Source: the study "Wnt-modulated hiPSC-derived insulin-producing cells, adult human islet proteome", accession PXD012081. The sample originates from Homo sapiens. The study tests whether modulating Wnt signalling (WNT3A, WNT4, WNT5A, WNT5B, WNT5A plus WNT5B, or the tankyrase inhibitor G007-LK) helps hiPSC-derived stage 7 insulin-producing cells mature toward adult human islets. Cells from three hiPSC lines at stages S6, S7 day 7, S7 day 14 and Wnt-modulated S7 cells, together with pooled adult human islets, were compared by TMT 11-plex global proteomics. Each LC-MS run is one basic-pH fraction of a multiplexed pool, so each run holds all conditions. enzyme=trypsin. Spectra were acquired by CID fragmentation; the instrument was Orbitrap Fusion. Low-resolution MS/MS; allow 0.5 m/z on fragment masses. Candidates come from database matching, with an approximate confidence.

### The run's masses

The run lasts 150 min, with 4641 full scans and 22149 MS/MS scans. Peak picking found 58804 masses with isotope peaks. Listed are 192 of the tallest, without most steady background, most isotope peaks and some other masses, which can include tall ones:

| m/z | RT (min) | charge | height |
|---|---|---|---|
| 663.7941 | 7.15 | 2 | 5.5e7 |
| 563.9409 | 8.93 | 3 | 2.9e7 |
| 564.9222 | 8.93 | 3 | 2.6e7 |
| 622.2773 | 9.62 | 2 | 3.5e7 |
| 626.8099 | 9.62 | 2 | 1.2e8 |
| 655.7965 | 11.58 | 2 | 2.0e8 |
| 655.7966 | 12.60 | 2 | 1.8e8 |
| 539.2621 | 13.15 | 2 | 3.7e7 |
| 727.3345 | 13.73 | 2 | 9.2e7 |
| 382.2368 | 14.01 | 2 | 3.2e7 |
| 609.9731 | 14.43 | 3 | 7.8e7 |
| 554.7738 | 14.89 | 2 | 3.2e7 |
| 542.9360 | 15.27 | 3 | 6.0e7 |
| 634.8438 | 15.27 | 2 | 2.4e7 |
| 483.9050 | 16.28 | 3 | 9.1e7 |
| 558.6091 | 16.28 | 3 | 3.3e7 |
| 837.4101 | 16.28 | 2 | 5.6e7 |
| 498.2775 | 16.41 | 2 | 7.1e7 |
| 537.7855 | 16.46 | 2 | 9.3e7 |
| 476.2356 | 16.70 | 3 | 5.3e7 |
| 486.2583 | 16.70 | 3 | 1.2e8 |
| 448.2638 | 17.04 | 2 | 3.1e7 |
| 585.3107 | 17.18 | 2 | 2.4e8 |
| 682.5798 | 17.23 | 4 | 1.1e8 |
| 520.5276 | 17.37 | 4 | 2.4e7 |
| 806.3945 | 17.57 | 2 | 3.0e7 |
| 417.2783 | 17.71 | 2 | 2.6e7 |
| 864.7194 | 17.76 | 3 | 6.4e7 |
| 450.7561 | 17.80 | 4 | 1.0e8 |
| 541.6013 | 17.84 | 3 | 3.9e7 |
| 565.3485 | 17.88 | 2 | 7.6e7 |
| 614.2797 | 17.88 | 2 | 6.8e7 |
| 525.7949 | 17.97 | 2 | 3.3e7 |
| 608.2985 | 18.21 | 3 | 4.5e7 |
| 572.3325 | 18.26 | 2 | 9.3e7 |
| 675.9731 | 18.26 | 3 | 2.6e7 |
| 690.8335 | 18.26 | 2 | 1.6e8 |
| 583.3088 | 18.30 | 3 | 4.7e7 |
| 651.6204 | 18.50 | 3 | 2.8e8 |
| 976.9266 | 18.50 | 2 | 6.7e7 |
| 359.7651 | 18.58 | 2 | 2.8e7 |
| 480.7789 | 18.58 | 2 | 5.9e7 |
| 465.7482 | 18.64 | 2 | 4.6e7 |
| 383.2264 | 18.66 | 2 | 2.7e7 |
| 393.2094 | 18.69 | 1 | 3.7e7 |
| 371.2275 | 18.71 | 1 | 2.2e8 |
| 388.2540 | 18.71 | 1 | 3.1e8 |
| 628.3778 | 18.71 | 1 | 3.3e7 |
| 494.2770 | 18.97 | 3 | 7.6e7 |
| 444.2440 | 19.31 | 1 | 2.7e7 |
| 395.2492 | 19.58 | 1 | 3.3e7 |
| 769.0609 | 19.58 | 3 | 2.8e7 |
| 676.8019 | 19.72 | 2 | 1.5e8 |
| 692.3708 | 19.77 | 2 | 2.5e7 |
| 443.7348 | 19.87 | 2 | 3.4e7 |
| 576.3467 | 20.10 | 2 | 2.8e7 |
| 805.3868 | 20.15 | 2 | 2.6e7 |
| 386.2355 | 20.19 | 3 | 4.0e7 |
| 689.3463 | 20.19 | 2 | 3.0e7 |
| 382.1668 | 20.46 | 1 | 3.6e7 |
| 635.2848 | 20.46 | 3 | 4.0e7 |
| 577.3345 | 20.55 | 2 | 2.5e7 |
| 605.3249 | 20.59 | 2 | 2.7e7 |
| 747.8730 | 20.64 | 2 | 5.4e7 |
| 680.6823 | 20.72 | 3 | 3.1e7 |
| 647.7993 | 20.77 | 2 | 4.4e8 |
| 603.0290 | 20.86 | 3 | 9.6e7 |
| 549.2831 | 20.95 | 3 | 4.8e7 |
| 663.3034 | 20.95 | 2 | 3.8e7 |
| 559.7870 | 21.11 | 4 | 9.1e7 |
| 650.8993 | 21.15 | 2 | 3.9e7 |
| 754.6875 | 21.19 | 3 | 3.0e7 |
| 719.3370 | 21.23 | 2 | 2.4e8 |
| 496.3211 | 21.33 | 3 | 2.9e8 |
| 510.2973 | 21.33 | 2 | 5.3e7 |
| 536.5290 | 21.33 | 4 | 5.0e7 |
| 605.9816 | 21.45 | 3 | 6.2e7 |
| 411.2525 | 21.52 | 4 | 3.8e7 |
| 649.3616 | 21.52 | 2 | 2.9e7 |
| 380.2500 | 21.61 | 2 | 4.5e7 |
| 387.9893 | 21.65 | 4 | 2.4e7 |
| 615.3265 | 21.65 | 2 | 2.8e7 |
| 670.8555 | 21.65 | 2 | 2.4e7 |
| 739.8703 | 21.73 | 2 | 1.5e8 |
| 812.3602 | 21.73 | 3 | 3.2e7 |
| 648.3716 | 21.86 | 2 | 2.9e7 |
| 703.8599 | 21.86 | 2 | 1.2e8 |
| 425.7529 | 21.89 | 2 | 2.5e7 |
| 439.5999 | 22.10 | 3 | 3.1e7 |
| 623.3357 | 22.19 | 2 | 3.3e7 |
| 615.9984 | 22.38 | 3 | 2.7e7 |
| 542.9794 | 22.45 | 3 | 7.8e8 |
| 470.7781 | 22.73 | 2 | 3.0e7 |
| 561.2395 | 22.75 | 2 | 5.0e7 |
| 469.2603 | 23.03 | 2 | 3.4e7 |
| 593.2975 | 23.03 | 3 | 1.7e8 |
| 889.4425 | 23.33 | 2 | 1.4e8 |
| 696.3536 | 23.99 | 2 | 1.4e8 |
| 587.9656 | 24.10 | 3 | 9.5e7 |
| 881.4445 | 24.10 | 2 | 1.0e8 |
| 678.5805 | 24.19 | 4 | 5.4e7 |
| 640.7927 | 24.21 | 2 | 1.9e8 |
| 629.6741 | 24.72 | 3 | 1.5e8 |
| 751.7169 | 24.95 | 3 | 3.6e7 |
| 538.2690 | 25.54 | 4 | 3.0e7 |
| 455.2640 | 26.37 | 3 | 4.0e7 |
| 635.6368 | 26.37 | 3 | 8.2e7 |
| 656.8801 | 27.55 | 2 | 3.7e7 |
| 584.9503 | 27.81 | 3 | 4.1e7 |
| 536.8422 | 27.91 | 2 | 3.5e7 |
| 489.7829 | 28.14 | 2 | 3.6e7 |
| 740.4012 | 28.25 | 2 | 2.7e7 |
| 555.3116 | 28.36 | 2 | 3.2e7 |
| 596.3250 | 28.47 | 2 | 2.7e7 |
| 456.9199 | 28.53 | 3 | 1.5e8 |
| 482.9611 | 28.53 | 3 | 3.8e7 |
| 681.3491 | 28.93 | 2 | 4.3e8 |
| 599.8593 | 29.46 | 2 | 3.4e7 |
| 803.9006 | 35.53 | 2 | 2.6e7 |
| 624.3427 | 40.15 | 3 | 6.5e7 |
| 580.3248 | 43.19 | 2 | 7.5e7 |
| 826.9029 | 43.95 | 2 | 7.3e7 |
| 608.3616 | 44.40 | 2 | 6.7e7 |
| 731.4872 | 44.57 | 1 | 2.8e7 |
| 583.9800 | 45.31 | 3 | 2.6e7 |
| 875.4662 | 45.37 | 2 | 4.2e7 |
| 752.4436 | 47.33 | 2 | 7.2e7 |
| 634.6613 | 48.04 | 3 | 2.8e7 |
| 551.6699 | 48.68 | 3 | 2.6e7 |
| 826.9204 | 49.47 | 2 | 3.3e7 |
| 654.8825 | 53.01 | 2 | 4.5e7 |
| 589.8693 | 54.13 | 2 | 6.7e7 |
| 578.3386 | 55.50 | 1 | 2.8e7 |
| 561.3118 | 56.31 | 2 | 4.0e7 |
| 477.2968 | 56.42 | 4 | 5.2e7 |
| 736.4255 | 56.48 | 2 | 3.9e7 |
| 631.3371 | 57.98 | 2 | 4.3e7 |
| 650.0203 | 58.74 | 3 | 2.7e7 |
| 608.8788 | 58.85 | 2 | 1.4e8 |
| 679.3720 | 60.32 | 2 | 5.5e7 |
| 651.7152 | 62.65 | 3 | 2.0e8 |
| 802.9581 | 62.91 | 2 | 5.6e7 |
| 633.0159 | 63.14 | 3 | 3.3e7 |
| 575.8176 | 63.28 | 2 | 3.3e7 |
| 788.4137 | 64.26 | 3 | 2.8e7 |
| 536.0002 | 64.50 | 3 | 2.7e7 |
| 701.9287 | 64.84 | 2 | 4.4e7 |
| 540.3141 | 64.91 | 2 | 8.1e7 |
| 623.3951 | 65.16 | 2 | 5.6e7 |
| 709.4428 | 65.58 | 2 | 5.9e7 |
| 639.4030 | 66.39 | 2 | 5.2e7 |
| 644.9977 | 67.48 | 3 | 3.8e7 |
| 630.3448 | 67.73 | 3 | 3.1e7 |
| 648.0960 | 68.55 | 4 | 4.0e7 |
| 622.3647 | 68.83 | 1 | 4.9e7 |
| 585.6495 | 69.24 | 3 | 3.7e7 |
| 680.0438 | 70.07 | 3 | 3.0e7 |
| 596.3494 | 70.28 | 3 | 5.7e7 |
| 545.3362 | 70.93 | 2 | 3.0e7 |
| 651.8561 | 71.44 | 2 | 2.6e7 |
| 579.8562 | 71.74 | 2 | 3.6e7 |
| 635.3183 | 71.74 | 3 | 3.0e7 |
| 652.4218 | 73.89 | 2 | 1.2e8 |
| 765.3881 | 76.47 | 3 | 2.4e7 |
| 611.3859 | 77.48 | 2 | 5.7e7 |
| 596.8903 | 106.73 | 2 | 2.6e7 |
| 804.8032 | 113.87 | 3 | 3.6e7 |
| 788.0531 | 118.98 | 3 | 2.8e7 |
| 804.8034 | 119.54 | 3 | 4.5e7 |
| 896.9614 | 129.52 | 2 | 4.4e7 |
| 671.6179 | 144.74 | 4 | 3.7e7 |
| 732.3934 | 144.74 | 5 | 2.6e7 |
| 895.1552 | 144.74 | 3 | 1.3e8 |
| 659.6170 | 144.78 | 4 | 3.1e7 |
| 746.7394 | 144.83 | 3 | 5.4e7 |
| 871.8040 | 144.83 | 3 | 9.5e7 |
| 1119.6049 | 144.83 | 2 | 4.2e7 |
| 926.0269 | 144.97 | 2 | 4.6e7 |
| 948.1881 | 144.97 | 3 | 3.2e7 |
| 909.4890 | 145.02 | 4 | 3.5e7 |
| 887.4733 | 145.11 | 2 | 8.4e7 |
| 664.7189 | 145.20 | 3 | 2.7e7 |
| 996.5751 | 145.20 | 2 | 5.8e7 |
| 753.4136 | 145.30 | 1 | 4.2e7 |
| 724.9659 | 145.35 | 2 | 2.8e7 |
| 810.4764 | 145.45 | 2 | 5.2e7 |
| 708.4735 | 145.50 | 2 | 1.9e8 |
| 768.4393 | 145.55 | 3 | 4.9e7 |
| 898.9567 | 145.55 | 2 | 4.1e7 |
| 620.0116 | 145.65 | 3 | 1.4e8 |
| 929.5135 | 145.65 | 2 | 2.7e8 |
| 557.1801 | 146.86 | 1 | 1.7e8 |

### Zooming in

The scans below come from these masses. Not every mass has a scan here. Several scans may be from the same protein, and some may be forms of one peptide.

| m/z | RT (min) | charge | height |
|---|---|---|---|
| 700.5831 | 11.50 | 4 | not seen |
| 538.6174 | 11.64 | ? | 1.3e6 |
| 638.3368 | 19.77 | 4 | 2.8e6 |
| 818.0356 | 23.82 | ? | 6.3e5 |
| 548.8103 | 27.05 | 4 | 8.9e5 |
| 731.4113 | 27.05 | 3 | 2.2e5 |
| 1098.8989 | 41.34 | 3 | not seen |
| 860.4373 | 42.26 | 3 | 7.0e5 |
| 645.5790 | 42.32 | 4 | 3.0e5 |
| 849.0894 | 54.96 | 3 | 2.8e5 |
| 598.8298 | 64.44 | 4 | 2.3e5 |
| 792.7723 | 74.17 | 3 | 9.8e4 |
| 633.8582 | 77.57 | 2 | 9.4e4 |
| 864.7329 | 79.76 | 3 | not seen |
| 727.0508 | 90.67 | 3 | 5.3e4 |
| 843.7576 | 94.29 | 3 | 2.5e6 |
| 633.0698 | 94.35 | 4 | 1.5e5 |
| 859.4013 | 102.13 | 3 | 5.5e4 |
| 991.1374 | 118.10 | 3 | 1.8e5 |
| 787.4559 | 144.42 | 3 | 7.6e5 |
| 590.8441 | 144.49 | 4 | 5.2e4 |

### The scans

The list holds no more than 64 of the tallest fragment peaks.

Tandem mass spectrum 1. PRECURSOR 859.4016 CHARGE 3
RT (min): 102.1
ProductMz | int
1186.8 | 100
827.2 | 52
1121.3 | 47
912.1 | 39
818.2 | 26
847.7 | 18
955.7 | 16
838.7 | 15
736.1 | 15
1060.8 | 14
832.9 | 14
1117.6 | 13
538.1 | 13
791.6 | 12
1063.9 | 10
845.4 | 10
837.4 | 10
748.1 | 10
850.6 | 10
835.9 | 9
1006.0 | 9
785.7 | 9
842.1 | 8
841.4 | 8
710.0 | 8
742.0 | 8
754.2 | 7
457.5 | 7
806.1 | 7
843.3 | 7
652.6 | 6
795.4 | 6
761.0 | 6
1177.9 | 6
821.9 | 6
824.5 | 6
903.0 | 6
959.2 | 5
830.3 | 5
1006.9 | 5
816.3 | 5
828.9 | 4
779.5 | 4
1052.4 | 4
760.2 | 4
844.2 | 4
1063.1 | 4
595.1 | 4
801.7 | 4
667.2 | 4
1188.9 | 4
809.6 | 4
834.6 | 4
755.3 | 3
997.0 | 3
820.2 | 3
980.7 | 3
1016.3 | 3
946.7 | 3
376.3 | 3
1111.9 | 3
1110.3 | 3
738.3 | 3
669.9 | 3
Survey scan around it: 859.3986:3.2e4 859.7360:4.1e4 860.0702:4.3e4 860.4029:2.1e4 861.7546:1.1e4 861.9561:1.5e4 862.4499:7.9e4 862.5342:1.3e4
Top candidate: (+229.16)-LNPYK(+229.16)NDDTDSTSTDDMW
Posterior probability: 0.99
Peaks accounted for: 457.5 (b2) | 538.1 (b5++) | 667.2 (y5) | 736.1 (y6-H2O) | 754.2 (y6) | 755.3 (y6 isotope) | 818.2 (b10++) | 837.4 (y7-H2O) | 912.1 (b12++) | 955.7 (b13++) | 1006.0 (b14++) | 1060.8 (y16++) | 1063.9 (b15++) | 1117.6 (y17++) | 1121.3 (b16++) | 1186.8 (b17++) | 1188.9 (b6)

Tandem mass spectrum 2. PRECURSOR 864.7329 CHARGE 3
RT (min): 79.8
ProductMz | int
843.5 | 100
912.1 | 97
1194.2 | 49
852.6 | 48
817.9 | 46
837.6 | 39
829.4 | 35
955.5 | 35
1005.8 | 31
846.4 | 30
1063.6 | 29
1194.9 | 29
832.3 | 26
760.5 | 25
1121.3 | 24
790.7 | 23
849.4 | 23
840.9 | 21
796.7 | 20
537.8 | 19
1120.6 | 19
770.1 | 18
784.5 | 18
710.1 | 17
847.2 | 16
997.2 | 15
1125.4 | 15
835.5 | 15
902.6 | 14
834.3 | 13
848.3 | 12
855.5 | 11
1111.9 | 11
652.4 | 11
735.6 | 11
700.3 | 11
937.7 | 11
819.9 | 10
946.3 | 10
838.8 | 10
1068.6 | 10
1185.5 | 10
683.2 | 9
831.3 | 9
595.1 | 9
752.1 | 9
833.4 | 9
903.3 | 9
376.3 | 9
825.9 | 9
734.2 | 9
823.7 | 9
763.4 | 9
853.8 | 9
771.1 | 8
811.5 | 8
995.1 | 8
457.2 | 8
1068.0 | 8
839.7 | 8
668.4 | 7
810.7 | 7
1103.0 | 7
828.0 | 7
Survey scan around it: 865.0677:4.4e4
Against scan 1, this peptide measures about 15.99 Da heavier. Shared peaks include that scan's b2, b5++, b10++, b12++, b13++, b14++, b15++ and b16++. Shifted by that mass, divided by the ion's charge: scan 1's y5 to 683.2, y6 to 770.1, y16++ to 1068.6, y17++ to 1125.4.
Top candidate: (+229.16)-LNPYK(+229.16)NDDTDSTSTDDM(+15.99)W
Posterior probability: 0.99
Peaks accounted for: 457.2 (b2) | 537.8 (b5++) | 595.1 (b6++) | 652.4 (b7++) | 683.2 (y5) | 700.3 (b4-NH3) | 710.1 (b8++) | 760.5 (b9++) | 770.1 (y6) | 771.1 (y6 isotope) | 817.9 (b10++) | 852.6 (b11-H2O++) | 912.1 (b12++) | 955.5 (b13++) | 1005.8 (b14++) | 1063.6 (b15++) | 1068.6 (y16++) | 1121.3 (b16++) | 1125.4 (y17++) | 1194.2 (b17++)

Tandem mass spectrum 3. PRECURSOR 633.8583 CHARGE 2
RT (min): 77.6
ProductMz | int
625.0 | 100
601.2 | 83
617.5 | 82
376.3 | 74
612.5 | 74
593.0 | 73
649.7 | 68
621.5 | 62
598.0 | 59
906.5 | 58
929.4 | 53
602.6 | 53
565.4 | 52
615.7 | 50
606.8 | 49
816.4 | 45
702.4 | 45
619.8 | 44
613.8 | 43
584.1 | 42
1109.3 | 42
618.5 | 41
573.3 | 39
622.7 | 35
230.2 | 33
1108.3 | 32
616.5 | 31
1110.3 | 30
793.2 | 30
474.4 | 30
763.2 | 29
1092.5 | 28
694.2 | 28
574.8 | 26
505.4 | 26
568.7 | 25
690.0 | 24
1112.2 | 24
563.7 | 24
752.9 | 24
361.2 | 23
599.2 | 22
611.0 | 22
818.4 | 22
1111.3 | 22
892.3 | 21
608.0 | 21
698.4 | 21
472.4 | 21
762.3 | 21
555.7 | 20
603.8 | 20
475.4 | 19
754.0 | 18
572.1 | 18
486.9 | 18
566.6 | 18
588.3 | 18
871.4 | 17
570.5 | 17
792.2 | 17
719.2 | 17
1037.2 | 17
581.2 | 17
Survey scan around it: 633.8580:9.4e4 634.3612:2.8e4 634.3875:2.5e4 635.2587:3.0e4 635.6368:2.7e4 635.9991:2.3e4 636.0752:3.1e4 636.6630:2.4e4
Top candidate: (+229.16)-MLVENLYR
Posterior probability: 0.99
Peaks accounted for: 361.2 (b1) | 474.4 (b2) | 565.4 (y4) | 566.6 (y4 isotope) | 573.3 (b3) | 625.0 (precursor-H2O++) | 694.2 (y5) | 702.4 (b4) | 816.4 (b5) | 906.5 (y7) | 929.4 (b6) | 1092.5 (b7)

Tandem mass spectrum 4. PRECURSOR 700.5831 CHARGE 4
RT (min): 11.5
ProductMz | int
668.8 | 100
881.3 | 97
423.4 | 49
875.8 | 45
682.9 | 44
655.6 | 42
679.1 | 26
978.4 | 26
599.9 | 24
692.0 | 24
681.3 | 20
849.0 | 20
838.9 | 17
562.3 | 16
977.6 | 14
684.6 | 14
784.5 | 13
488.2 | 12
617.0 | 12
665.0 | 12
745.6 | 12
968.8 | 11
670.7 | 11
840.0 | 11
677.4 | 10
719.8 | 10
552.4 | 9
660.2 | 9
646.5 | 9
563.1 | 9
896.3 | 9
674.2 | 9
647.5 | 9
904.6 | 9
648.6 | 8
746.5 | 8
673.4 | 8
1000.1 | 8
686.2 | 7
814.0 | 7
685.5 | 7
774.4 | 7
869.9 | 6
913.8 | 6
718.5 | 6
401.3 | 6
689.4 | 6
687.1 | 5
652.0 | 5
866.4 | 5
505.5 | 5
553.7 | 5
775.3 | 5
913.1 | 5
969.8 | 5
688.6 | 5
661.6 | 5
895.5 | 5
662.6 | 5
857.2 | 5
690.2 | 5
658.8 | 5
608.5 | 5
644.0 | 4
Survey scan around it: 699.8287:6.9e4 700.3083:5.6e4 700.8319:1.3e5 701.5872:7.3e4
Top candidate: (+229.16)-SQREDEEEEEGENYQK(+229.16)GER
Posterior probability: 0.99
Peaks accounted for: 423.4 (b5++) | 552.4 (b7++) | 562.3 (y7++) | 617.0 (b8++) | 655.6 (y9++) | 681.3 (b9++) | 718.5 (y4) | 719.8 (y10++) | 774.4 (b11++) | 784.5 (y11++) | 838.9 (b12++) | 849.0 (y12++) | 875.8 (b18+++) | 896.3 (b13++) | 977.6 (b14++) | 978.4 (y14++)

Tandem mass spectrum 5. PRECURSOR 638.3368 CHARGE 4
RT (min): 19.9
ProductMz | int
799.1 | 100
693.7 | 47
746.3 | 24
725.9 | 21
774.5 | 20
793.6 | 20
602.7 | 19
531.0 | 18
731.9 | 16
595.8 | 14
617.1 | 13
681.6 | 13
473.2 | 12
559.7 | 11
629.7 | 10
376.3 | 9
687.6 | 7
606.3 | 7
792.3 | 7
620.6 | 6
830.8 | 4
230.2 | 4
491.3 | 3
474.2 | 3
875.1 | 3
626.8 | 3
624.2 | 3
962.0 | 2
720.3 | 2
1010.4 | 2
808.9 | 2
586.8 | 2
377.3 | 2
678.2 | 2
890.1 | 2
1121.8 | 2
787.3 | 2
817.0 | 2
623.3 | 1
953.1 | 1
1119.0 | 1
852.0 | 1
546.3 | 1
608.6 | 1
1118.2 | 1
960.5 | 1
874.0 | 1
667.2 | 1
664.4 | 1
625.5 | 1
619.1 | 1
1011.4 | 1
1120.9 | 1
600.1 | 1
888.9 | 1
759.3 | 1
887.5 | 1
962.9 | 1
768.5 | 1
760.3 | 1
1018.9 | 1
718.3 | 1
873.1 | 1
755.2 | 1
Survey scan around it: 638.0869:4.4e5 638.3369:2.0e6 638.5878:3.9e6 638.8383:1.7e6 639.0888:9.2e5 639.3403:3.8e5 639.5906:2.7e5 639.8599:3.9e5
Top candidate: (+229.16)-GADSGEEK(+229.16)EEGINREDK(+229.16)
Posterior probability: 0.99
Peaks accounted for: 376.3 (y1) | 377.3 (y1 isotope) | 473.2 (b3) | 491.3 (y2) | 531.0 (y7++) | 559.7 (y10+++) | 595.8 (y8++) | 602.7 (y11+++) | 617.1 (b5 or b8++) | 693.7 (y14+++) | 725.9 (b16+++ or y15-H2O+++) | 731.9 (y15+++) | 746.3 (b6) | 774.5 (b11++) | 830.8 (b12++) | 875.1 (b7)

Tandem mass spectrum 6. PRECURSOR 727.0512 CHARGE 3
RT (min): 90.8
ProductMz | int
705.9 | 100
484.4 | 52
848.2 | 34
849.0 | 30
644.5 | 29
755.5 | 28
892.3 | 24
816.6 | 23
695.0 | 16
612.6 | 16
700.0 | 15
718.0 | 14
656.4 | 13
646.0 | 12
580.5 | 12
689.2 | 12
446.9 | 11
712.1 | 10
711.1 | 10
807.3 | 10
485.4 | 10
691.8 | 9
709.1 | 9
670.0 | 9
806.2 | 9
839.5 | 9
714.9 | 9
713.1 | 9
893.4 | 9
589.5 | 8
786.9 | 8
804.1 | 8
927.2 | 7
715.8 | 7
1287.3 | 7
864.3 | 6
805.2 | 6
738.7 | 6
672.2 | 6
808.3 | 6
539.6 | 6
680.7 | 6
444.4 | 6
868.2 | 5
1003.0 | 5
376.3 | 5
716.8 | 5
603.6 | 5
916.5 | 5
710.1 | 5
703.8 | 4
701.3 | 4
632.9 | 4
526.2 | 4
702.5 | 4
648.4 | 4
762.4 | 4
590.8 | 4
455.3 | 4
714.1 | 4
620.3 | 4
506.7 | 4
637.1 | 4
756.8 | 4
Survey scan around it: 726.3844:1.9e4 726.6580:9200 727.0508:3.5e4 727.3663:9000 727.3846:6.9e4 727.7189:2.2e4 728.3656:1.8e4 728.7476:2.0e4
Top candidate: (+229.16)-VDLVVHPSM(+15.99)DQNDPLVR
Posterior probability: 0.99
Peaks accounted for: 444.4 (b2) | 446.9 (b6++) | 484.4 (y4) | 485.4 (y4 isotope) | 612.6 (b9++) | 644.5 (y11++) | 656.4 (b4) | 670.0 (b10++) | 755.5 (b5) | 762.4 (y13++) | 839.5 (b13-H2O++) | 848.2 (b13++) | 892.3 (b6) | 893.4 (b6 isotope) | 1003.0 (b16++)

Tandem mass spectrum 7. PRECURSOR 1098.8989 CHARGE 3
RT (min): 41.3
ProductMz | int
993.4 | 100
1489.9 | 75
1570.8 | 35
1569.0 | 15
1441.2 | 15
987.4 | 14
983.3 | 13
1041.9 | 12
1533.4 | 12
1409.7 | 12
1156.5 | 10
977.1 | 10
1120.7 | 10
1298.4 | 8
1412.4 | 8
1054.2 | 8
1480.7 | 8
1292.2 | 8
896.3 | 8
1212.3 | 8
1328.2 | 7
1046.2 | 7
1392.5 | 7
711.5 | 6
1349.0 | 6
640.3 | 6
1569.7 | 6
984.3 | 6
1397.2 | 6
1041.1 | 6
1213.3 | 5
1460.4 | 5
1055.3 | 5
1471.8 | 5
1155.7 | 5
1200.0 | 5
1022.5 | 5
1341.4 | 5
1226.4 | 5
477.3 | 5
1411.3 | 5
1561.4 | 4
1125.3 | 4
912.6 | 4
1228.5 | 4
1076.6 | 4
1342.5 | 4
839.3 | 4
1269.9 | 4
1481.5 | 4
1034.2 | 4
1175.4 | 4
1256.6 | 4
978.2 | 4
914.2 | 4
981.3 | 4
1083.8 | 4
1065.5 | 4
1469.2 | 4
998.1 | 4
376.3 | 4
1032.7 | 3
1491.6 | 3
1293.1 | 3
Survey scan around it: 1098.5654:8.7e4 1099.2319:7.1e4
Top candidate: (+229.16)-SPPSTGSTYGSSQK(+229.16)EESAASGGAAYTK(+229.16) isolated at M+1
Posterior probability: 0.85
Other contenders: (+229.16)-SPPSTGSTYGSSQ(+0.98)K(+229.16)EESAASGGAAYTK(+229.16) (confidence 0.10)
A deamidated peptide is hard to tell from a heavier isotope of the unmodified one.
Peaks accounted for (top candidate): 477.3 (y2) | 640.3 (y3) | 839.3 (y6) | 896.3 (y7) | 912.6 (b14++) | 914.2 (y14++) | 977.1 (b15++) | 983.3 (y8) | 984.3 (y8 isotope) | 987.4 (y26-NH3+++ or y26-H2O+++) | 993.4 (y26+++) | 1041.9 (b16++) | 1054.2 (y9) | 1055.3 (y9 isotope) | 1065.5 (y17++) | 1120.7 (b18++) | 1125.3 (y10) | 1156.5 (b19++) | 1175.4 (y19++) | 1212.3 (y11) | 1213.3 (y11 isotope) | 1256.6 (b22++) | 1298.4 (y22++) | 1341.4 (y12) | 1342.5 (y12 isotope)

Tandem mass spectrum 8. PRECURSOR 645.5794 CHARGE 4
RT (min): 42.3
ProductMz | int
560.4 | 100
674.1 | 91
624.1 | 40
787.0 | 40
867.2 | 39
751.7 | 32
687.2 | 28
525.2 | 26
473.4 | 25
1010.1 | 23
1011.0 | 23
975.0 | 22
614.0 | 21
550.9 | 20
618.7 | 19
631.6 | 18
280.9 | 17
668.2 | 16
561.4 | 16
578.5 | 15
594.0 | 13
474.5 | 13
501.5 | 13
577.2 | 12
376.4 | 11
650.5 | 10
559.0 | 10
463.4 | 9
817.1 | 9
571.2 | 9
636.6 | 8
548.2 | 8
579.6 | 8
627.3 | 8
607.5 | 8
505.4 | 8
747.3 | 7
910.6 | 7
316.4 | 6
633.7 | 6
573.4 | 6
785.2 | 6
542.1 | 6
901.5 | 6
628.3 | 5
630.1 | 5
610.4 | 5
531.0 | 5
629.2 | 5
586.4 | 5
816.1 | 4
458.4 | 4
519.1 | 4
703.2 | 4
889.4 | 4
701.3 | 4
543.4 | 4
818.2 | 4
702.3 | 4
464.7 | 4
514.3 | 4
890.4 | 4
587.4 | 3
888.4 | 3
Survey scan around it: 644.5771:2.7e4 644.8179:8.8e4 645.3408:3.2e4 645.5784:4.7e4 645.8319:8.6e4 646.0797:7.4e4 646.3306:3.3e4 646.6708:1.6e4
Top candidate: (+229.16)-AGVRPSSSGSAWEAC(+57.02)SEAPSK(+229.16)
Posterior probability: 0.99
Peaks accounted for: 280.9 (y3++) | 376.4 (y1) | 463.4 (y2) | 560.4 (y3) | 561.4 (y3 isotope) | 594.0 (b11++) | 631.6 (y4) | 687.2 (b12++) | 751.7 (b13++) | 787.0 (b14++) | 867.2 (b15++) | 910.6 (b16++) | 975.0 (b17++ or y17-H2O++)

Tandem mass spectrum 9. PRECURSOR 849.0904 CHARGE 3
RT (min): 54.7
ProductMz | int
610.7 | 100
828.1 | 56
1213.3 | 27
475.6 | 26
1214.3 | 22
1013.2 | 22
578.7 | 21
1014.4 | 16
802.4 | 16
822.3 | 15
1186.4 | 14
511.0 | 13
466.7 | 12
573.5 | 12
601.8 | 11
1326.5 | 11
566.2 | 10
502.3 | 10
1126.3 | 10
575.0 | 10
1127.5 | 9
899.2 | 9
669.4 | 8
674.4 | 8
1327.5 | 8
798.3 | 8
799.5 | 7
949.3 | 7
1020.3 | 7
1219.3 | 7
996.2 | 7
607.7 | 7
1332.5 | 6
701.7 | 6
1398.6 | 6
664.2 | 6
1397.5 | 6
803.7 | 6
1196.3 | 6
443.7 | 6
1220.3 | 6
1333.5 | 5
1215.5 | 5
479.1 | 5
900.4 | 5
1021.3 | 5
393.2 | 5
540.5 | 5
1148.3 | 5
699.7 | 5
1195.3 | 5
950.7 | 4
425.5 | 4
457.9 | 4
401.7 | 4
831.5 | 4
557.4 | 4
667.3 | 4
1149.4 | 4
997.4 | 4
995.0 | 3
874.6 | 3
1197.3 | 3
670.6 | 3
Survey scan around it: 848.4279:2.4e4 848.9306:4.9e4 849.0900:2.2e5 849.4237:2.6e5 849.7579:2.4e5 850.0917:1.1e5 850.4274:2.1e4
Top candidate: (+229.16)-GNTATQM(+15.99)AQALSLNTEEDIHR
Posterior probability: 0.99
Peaks accounted for: 466.7 (y12+++) | 502.3 (b3) | 573.5 (b4) | 610.7 (b10++) | 669.4 (y5) | 674.4 (b5) | 798.3 (y6) | 802.4 (b6) | 899.2 (y7) | 900.4 (y7 isotope) | 949.3 (b7) | 1013.2 (y8) | 1126.3 (y9) | 1186.4 (b20++) | 1213.3 (y10) | 1214.3 (y10 isotope) | 1326.5 (y11) | 1327.5 (y11 isotope) | 1332.5 (b11) | 1333.5 (b11 isotope) | 1397.5 (y12) | 1398.6 (y12 isotope)

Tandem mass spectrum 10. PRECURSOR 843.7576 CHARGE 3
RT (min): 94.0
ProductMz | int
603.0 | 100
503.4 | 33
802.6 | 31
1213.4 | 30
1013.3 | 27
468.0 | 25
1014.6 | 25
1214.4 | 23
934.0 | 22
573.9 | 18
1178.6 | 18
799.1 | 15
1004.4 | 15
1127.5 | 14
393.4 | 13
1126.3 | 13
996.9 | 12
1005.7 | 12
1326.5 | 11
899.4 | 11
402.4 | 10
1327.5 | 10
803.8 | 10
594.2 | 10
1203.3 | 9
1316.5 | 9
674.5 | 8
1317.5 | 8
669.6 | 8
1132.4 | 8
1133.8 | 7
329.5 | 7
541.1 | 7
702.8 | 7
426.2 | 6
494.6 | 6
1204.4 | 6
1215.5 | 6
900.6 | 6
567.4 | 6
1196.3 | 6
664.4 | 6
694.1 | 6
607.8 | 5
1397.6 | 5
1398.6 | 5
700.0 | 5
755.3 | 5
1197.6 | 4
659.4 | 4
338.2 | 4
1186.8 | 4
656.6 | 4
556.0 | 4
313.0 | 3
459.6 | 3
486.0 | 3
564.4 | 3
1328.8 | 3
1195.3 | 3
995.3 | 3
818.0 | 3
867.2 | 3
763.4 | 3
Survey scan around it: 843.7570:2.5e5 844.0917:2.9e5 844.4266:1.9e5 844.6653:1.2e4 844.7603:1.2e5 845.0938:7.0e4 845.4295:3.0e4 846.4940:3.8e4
Against scan 9, this peptide measures about 16.00 Da lighter. Recurring here: that scan's b6, y7, y8, y9, y10, y11 and y12. Shifted by that mass, divided by the ion's charge: that scan's b11 to 1316.5, b20++ to 1178.6.
Top candidate: (+229.16)-GNTATQMAQALSLNTEEDIHR
Posterior probability: 0.99
Peaks accounted for: 763.4 (y13++) | 799.1 (y14++) | 802.6 (b6) | 899.4 (y7) | 1004.4 (b8) | 1005.7 (y18-H2O++ or y18-NH3++) | 1013.3 (y8) | 1014.6 (y18++) | 1126.3 (y9) | 1132.4 (b9) | 1178.6 (b20++) | 1203.3 (b10) | 1204.4 (b10 isotope) | 1213.4 (y10) | 1214.4 (y10 isotope) | 1316.5 (b11) | 1317.5 (b11 isotope) | 1326.5 (y11) | 1327.5 (y11 isotope) | 1397.6 (y12) | 1398.6 (y12 isotope)

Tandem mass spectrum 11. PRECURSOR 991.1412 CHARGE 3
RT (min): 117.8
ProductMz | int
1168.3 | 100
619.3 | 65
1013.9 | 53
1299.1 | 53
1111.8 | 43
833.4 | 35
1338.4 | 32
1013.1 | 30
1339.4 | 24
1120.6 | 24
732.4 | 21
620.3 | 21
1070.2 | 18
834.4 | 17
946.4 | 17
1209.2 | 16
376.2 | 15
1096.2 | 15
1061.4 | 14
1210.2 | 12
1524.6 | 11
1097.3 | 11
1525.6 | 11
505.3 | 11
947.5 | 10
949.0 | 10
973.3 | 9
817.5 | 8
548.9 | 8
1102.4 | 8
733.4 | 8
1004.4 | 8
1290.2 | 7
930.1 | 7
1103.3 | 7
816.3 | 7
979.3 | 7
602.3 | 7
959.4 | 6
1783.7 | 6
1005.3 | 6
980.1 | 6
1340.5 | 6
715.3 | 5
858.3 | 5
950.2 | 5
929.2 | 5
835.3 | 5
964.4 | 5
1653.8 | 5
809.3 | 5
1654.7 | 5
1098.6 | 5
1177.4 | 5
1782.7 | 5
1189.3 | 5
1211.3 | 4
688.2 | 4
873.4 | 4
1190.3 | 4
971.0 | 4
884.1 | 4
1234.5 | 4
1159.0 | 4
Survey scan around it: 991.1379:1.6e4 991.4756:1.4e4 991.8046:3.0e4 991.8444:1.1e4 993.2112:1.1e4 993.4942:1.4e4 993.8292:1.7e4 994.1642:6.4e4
Top candidate: (+229.16)-DNM(+15.99)NDNFLEGEEENELTLNEK(+229.16)
Posterior probability: 0.90
Peaks accounted for: 376.2 (y1) | 505.3 (y2) | 548.9 (b7++) | 602.3 (y3-NH3) | 619.3 (y3) | 620.3 (y3 isotope) | 732.4 (y4) | 733.4 (y4 isotope) | 816.3 (y5-NH3) | 817.5 (y12++) | 833.4 (y5) | 834.4 (y5 isotope) | 946.4 (y6) | 947.5 (y6 isotope) | 949.0 (b14++) | 1004.4 (b15-H2O++) | 1013.9 (b15++) | 1061.4 (b16-H2O++ or b16-NH3++) | 1070.2 (b16++) | 1096.2 (b7) | 1097.3 (b7 isotope) | 1111.8 (b17-H2O++) | 1120.6 (b17++) | 1168.3 (b18-H2O++) | 1209.2 (b8) | 1210.2 (b8 isotope) | 1338.4 (b9) | 1339.4 (b9 isotope) | 1524.6 (b11) | 1525.6 (b11 isotope) | 1653.8 (b12) | 1654.7 (b12 isotope) | 1782.7 (b13) | 1783.7 (b13 isotope)

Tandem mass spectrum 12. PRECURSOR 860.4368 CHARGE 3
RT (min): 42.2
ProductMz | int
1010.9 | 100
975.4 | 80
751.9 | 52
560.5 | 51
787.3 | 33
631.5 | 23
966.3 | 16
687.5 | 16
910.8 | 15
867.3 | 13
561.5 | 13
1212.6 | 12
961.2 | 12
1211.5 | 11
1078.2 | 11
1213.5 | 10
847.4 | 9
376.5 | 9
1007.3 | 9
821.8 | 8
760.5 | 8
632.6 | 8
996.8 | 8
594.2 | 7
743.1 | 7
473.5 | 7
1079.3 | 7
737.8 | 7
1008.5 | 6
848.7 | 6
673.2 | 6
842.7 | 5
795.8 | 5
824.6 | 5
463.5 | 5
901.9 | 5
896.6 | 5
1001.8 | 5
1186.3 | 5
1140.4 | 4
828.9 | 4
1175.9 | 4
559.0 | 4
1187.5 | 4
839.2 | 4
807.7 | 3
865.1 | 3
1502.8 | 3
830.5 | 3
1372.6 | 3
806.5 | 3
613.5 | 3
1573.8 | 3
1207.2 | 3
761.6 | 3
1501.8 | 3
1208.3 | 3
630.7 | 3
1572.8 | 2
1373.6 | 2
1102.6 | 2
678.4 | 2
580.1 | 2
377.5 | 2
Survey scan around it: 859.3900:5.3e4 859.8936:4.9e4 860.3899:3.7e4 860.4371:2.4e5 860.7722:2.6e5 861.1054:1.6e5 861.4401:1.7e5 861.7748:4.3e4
The same neutral mass as scan 8, in a different charge state and at about the same time. The peaks in common include scan 8's b14++, b15++, b16++, y1, y2, y3 and y4.
Top candidate: (+229.16)-AGVRPSSSGSAWEAC(+57.02)SEAPSK(+229.16)
Posterior probability: 0.99
Peaks accounted for: 376.5 (y1) | 377.5 (y1 isotope) | 463.5 (y2) | 560.5 (y3) | 561.5 (y3 isotope) | 631.5 (y4) | 632.6 (y4 isotope) | 760.5 (y5) | 761.6 (y5 isotope) | 787.3 (b14++) | 830.5 (y6-NH3) | 847.4 (y6) | 867.3 (b15++) | 910.8 (b16++) | 975.4 (b17++) | 1007.3 (y7) | 1008.5 (y7 isotope) | 1010.9 (b18++) | 1372.6 (b12) | 1373.6 (b12 isotope) | 1501.8 (b13) | 1572.8 (b14) | 1573.8 (b14 isotope)

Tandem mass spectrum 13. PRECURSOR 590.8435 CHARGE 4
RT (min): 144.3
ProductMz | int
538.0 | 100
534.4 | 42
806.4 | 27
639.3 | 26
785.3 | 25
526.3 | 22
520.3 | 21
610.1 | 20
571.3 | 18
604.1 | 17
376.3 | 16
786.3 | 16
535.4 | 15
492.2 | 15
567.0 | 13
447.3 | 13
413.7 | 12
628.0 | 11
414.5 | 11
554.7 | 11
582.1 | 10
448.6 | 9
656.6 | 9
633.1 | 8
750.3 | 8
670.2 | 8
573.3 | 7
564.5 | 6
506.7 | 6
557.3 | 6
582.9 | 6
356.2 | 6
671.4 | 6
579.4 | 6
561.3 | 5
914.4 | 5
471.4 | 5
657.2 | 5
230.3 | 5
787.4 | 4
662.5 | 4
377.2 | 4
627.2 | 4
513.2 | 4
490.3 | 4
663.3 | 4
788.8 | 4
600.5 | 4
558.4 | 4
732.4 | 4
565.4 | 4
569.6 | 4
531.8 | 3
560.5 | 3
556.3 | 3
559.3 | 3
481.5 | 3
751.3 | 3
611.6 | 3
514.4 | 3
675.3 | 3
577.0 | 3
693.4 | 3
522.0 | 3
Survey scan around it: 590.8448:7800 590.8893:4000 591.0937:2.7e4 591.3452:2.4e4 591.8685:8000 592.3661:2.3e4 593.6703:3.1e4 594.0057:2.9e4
Top candidate: (+229.16)-IDVLDPEELK(+229.16)SESAK(+229.16)
Posterior probability: 0.99
Peaks accounted for: 376.3 (y1) | 377.2 (y1 isotope) | 447.3 (y2) | 526.3 (y10+++) | 534.4 (y3) | 535.4 (y3 isotope) | 557.3 (b3) | 571.3 (b8++) | 732.4 (y5-H2O) | 750.3 (y5) | 751.3 (y5 isotope) | 806.4 (b10++)

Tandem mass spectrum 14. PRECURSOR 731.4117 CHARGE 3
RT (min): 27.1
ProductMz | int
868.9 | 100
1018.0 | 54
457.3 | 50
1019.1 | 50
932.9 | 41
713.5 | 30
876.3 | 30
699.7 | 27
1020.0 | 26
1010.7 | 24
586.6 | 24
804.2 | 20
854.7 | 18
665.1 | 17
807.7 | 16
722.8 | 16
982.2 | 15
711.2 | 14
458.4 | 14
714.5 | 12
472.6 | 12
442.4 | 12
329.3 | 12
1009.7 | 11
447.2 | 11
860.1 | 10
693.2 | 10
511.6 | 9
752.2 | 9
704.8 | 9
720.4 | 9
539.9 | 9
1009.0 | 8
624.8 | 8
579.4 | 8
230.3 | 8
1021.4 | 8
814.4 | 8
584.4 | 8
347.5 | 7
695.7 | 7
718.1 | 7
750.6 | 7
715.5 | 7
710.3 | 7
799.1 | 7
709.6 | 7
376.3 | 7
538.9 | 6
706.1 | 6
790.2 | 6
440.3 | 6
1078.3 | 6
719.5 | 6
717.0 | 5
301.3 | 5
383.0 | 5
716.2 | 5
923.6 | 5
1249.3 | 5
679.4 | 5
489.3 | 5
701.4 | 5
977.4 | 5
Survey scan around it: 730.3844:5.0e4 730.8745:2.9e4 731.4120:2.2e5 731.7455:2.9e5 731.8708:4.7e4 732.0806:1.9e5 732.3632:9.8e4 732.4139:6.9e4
Top candidate: (+229.16)-VLHNAQEVEK(+229.16)EPGQR
Posterior probability: 0.99
Peaks accounted for: 301.3 (a1) | 329.3 (b1) | 347.5 (b4++) | 383.0 (b5++) | 440.3 (y4-NH3) | 442.4 (b2) | 447.2 (b6++) | 457.3 (y4) | 458.4 (y4 isotope) | 472.6 (y6++) | 511.6 (b7++) | 538.9 (y12+++) | 579.4 (b3) | 586.6 (y8++ or y5) | 706.1 (y10-H2O++) | 750.6 (y11++) | 804.2 (b10++) | 807.7 (y12++) | 868.9 (b11++) | 876.3 (y13++) | 923.6 (y14-H2O++) | 932.9 (y14++) | 1009.7 (b14++)

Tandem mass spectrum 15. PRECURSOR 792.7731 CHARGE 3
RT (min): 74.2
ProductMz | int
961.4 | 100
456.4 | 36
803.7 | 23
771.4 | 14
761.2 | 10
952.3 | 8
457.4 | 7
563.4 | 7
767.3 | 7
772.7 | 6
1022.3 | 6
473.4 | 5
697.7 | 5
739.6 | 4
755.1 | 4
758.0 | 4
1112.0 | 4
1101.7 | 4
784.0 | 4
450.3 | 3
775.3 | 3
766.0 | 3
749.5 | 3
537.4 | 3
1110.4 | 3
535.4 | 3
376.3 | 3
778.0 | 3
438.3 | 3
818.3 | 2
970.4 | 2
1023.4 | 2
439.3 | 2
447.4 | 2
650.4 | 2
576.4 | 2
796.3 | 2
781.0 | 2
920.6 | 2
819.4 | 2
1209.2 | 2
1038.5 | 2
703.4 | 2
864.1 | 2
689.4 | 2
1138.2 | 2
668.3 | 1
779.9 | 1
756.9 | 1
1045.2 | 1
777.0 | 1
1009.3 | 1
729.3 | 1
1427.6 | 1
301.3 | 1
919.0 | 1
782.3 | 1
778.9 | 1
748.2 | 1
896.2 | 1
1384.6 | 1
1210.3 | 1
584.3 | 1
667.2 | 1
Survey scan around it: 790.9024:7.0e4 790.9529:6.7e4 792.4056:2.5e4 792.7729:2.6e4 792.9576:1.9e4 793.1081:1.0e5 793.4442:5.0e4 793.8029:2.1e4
Top candidate: (+229.16)-AHVIVMAATNRPN(+0.98)SIDPALR
Posterior probability: 0.80
Other contenders: (+229.16)-AHVIVMAATN(+0.98)RPNSIDPALR (confidence 0.10)
The doubt is over which residue is modified.
Peaks accounted for (top candidate): 456.4 (y4) | 457.4 (y4 isotope) | 537.4 (b3) | 650.4 (b4) | 697.7 (b11++) | 749.5 (b5) | 771.4 (y7) | 803.7 (b13++) | 961.4 (b16++) | 1101.7 (b19++)

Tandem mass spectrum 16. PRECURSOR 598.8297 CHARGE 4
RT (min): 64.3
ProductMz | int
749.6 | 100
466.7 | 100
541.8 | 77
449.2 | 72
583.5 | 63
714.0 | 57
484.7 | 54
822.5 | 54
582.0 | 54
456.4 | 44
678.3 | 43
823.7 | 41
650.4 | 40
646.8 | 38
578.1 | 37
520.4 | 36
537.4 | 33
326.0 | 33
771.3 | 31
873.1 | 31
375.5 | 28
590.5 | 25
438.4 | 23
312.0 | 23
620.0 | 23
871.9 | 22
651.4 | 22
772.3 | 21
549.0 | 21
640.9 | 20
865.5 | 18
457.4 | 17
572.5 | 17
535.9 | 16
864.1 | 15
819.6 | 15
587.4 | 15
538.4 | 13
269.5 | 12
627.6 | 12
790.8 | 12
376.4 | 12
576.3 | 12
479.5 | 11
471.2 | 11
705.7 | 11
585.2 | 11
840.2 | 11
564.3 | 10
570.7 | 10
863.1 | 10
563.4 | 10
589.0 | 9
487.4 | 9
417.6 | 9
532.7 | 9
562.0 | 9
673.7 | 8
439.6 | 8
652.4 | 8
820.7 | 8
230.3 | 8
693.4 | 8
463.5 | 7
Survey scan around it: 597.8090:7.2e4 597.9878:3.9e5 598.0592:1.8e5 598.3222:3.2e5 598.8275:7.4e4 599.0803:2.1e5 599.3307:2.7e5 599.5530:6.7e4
Top candidate: (+229.16)-AHVIVM(+15.99)AATNRPN(+0.98)SIDPALR
Posterior probability: 0.40
Other contenders: (+229.16)-AHVIVM(+15.99)AATN(+0.98)RPNSIDPALR (confidence 0.35)
The doubt is over which residue is modified.
Peaks accounted for (top candidate): 269.5 (b3++) | 326.0 (b4++) | 375.5 (b5++) | 438.4 (b2 or y4-H2O) | 456.4 (y4) | 457.4 (y4 isotope) | 537.4 (b3) | 538.4 (b3 isotope) | 582.0 (y16+++) | 627.6 (y11++ or b10++) | 650.4 (b4) | 651.4 (b4 isotope) | 678.3 (y12++) | 705.7 (b11++) | 749.6 (b5) | 771.3 (y7) | 822.5 (y15++) | 871.9 (y16++)

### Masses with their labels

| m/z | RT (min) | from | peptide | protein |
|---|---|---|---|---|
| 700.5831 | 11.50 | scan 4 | (+229.16)-SQREDEEEEEGENYQK(+229.16)GER | CHGB |
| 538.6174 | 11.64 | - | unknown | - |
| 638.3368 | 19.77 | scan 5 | (+229.16)-GADSGEEK(+229.16)EEGINREDK(+229.16) | PBDC1 |
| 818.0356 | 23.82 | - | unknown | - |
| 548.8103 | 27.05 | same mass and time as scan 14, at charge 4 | (+229.16)-VLHNAQEVEK(+229.16)EPGQR | LIG3 |
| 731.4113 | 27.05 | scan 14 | (+229.16)-VLHNAQEVEK(+229.16)EPGQR | LIG3 |
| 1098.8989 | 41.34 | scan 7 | (+229.16)-SPPSTGSTYGSSQK(+229.16)EESAASGGAAYTK(+229.16) isolated at M+1 | THRAP3 |
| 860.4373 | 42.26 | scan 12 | (+229.16)-AGVRPSSSGSAWEAC(+57.02)SEAPSK(+229.16) | GTF3C1 |
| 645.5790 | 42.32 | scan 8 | (+229.16)-AGVRPSSSGSAWEAC(+57.02)SEAPSK(+229.16) | GTF3C1 |
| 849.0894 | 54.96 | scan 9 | (+229.16)-GNTATQM(+15.99)AQALSLNTEEDIHR | SERPINB9 |
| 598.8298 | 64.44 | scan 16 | (+229.16)-AHVIVM(+15.99)AATNRPN(+0.98)SIDPALR (only a guess) | VCP, if the peptide is right |
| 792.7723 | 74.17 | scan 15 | (+229.16)-AHVIVMAATNRPN(+0.98)SIDPALR (site uncertain) | VCP |
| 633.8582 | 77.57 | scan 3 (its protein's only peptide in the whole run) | (+229.16)-MLVENLYR | TOR3A (rests on one peptide) |
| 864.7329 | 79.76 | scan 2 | (+229.16)-LNPYK(+229.16)NDDTDSTSTDDM(+15.99)W | PPM1A |
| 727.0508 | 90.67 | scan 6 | (+229.16)-VDLVVHPSM(+15.99)DQNDPLVR | GTF3C1 |
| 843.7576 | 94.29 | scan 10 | (+229.16)-GNTATQMAQALSLNTEEDIHR | SERPINB9 |
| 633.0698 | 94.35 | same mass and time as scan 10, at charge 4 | (+229.16)-GNTATQMAQALSLNTEEDIHR | SERPINB9 |
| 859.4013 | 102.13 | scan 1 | (+229.16)-LNPYK(+229.16)NDDTDSTSTDDMW | PPM1A |
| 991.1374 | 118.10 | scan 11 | (+229.16)-DNM(+15.99)NDNFLEGEEENELTLNEK(+229.16) | CHGB |
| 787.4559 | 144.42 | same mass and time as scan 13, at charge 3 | (+229.16)-IDVLDPEELK(+229.16)SESAK(+229.16) | PBDC1 |
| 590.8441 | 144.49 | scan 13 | (+229.16)-IDVLDPEELK(+229.16)SESAK(+229.16) | PBDC1 |

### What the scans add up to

- Scans 4 and 11: 2 peptides of Secretogranin-1 (CHGB, P05060). These scans cover residues 160-178 and 540-560 of its 677 residues.
- Scans 5 and 13: 2 peptides of Protein PBDC1 (PBDC1, Q9BVG4). These scans cover residues 84-98 and 194-210 of its 233 residues.
- Scans 6, 8 and 12: 2 peptides of General transcription factor 3C polypeptide 1 (GTF3C1, Q12789). These scans cover residues 688-704 and 839-859 of its 2109 residues.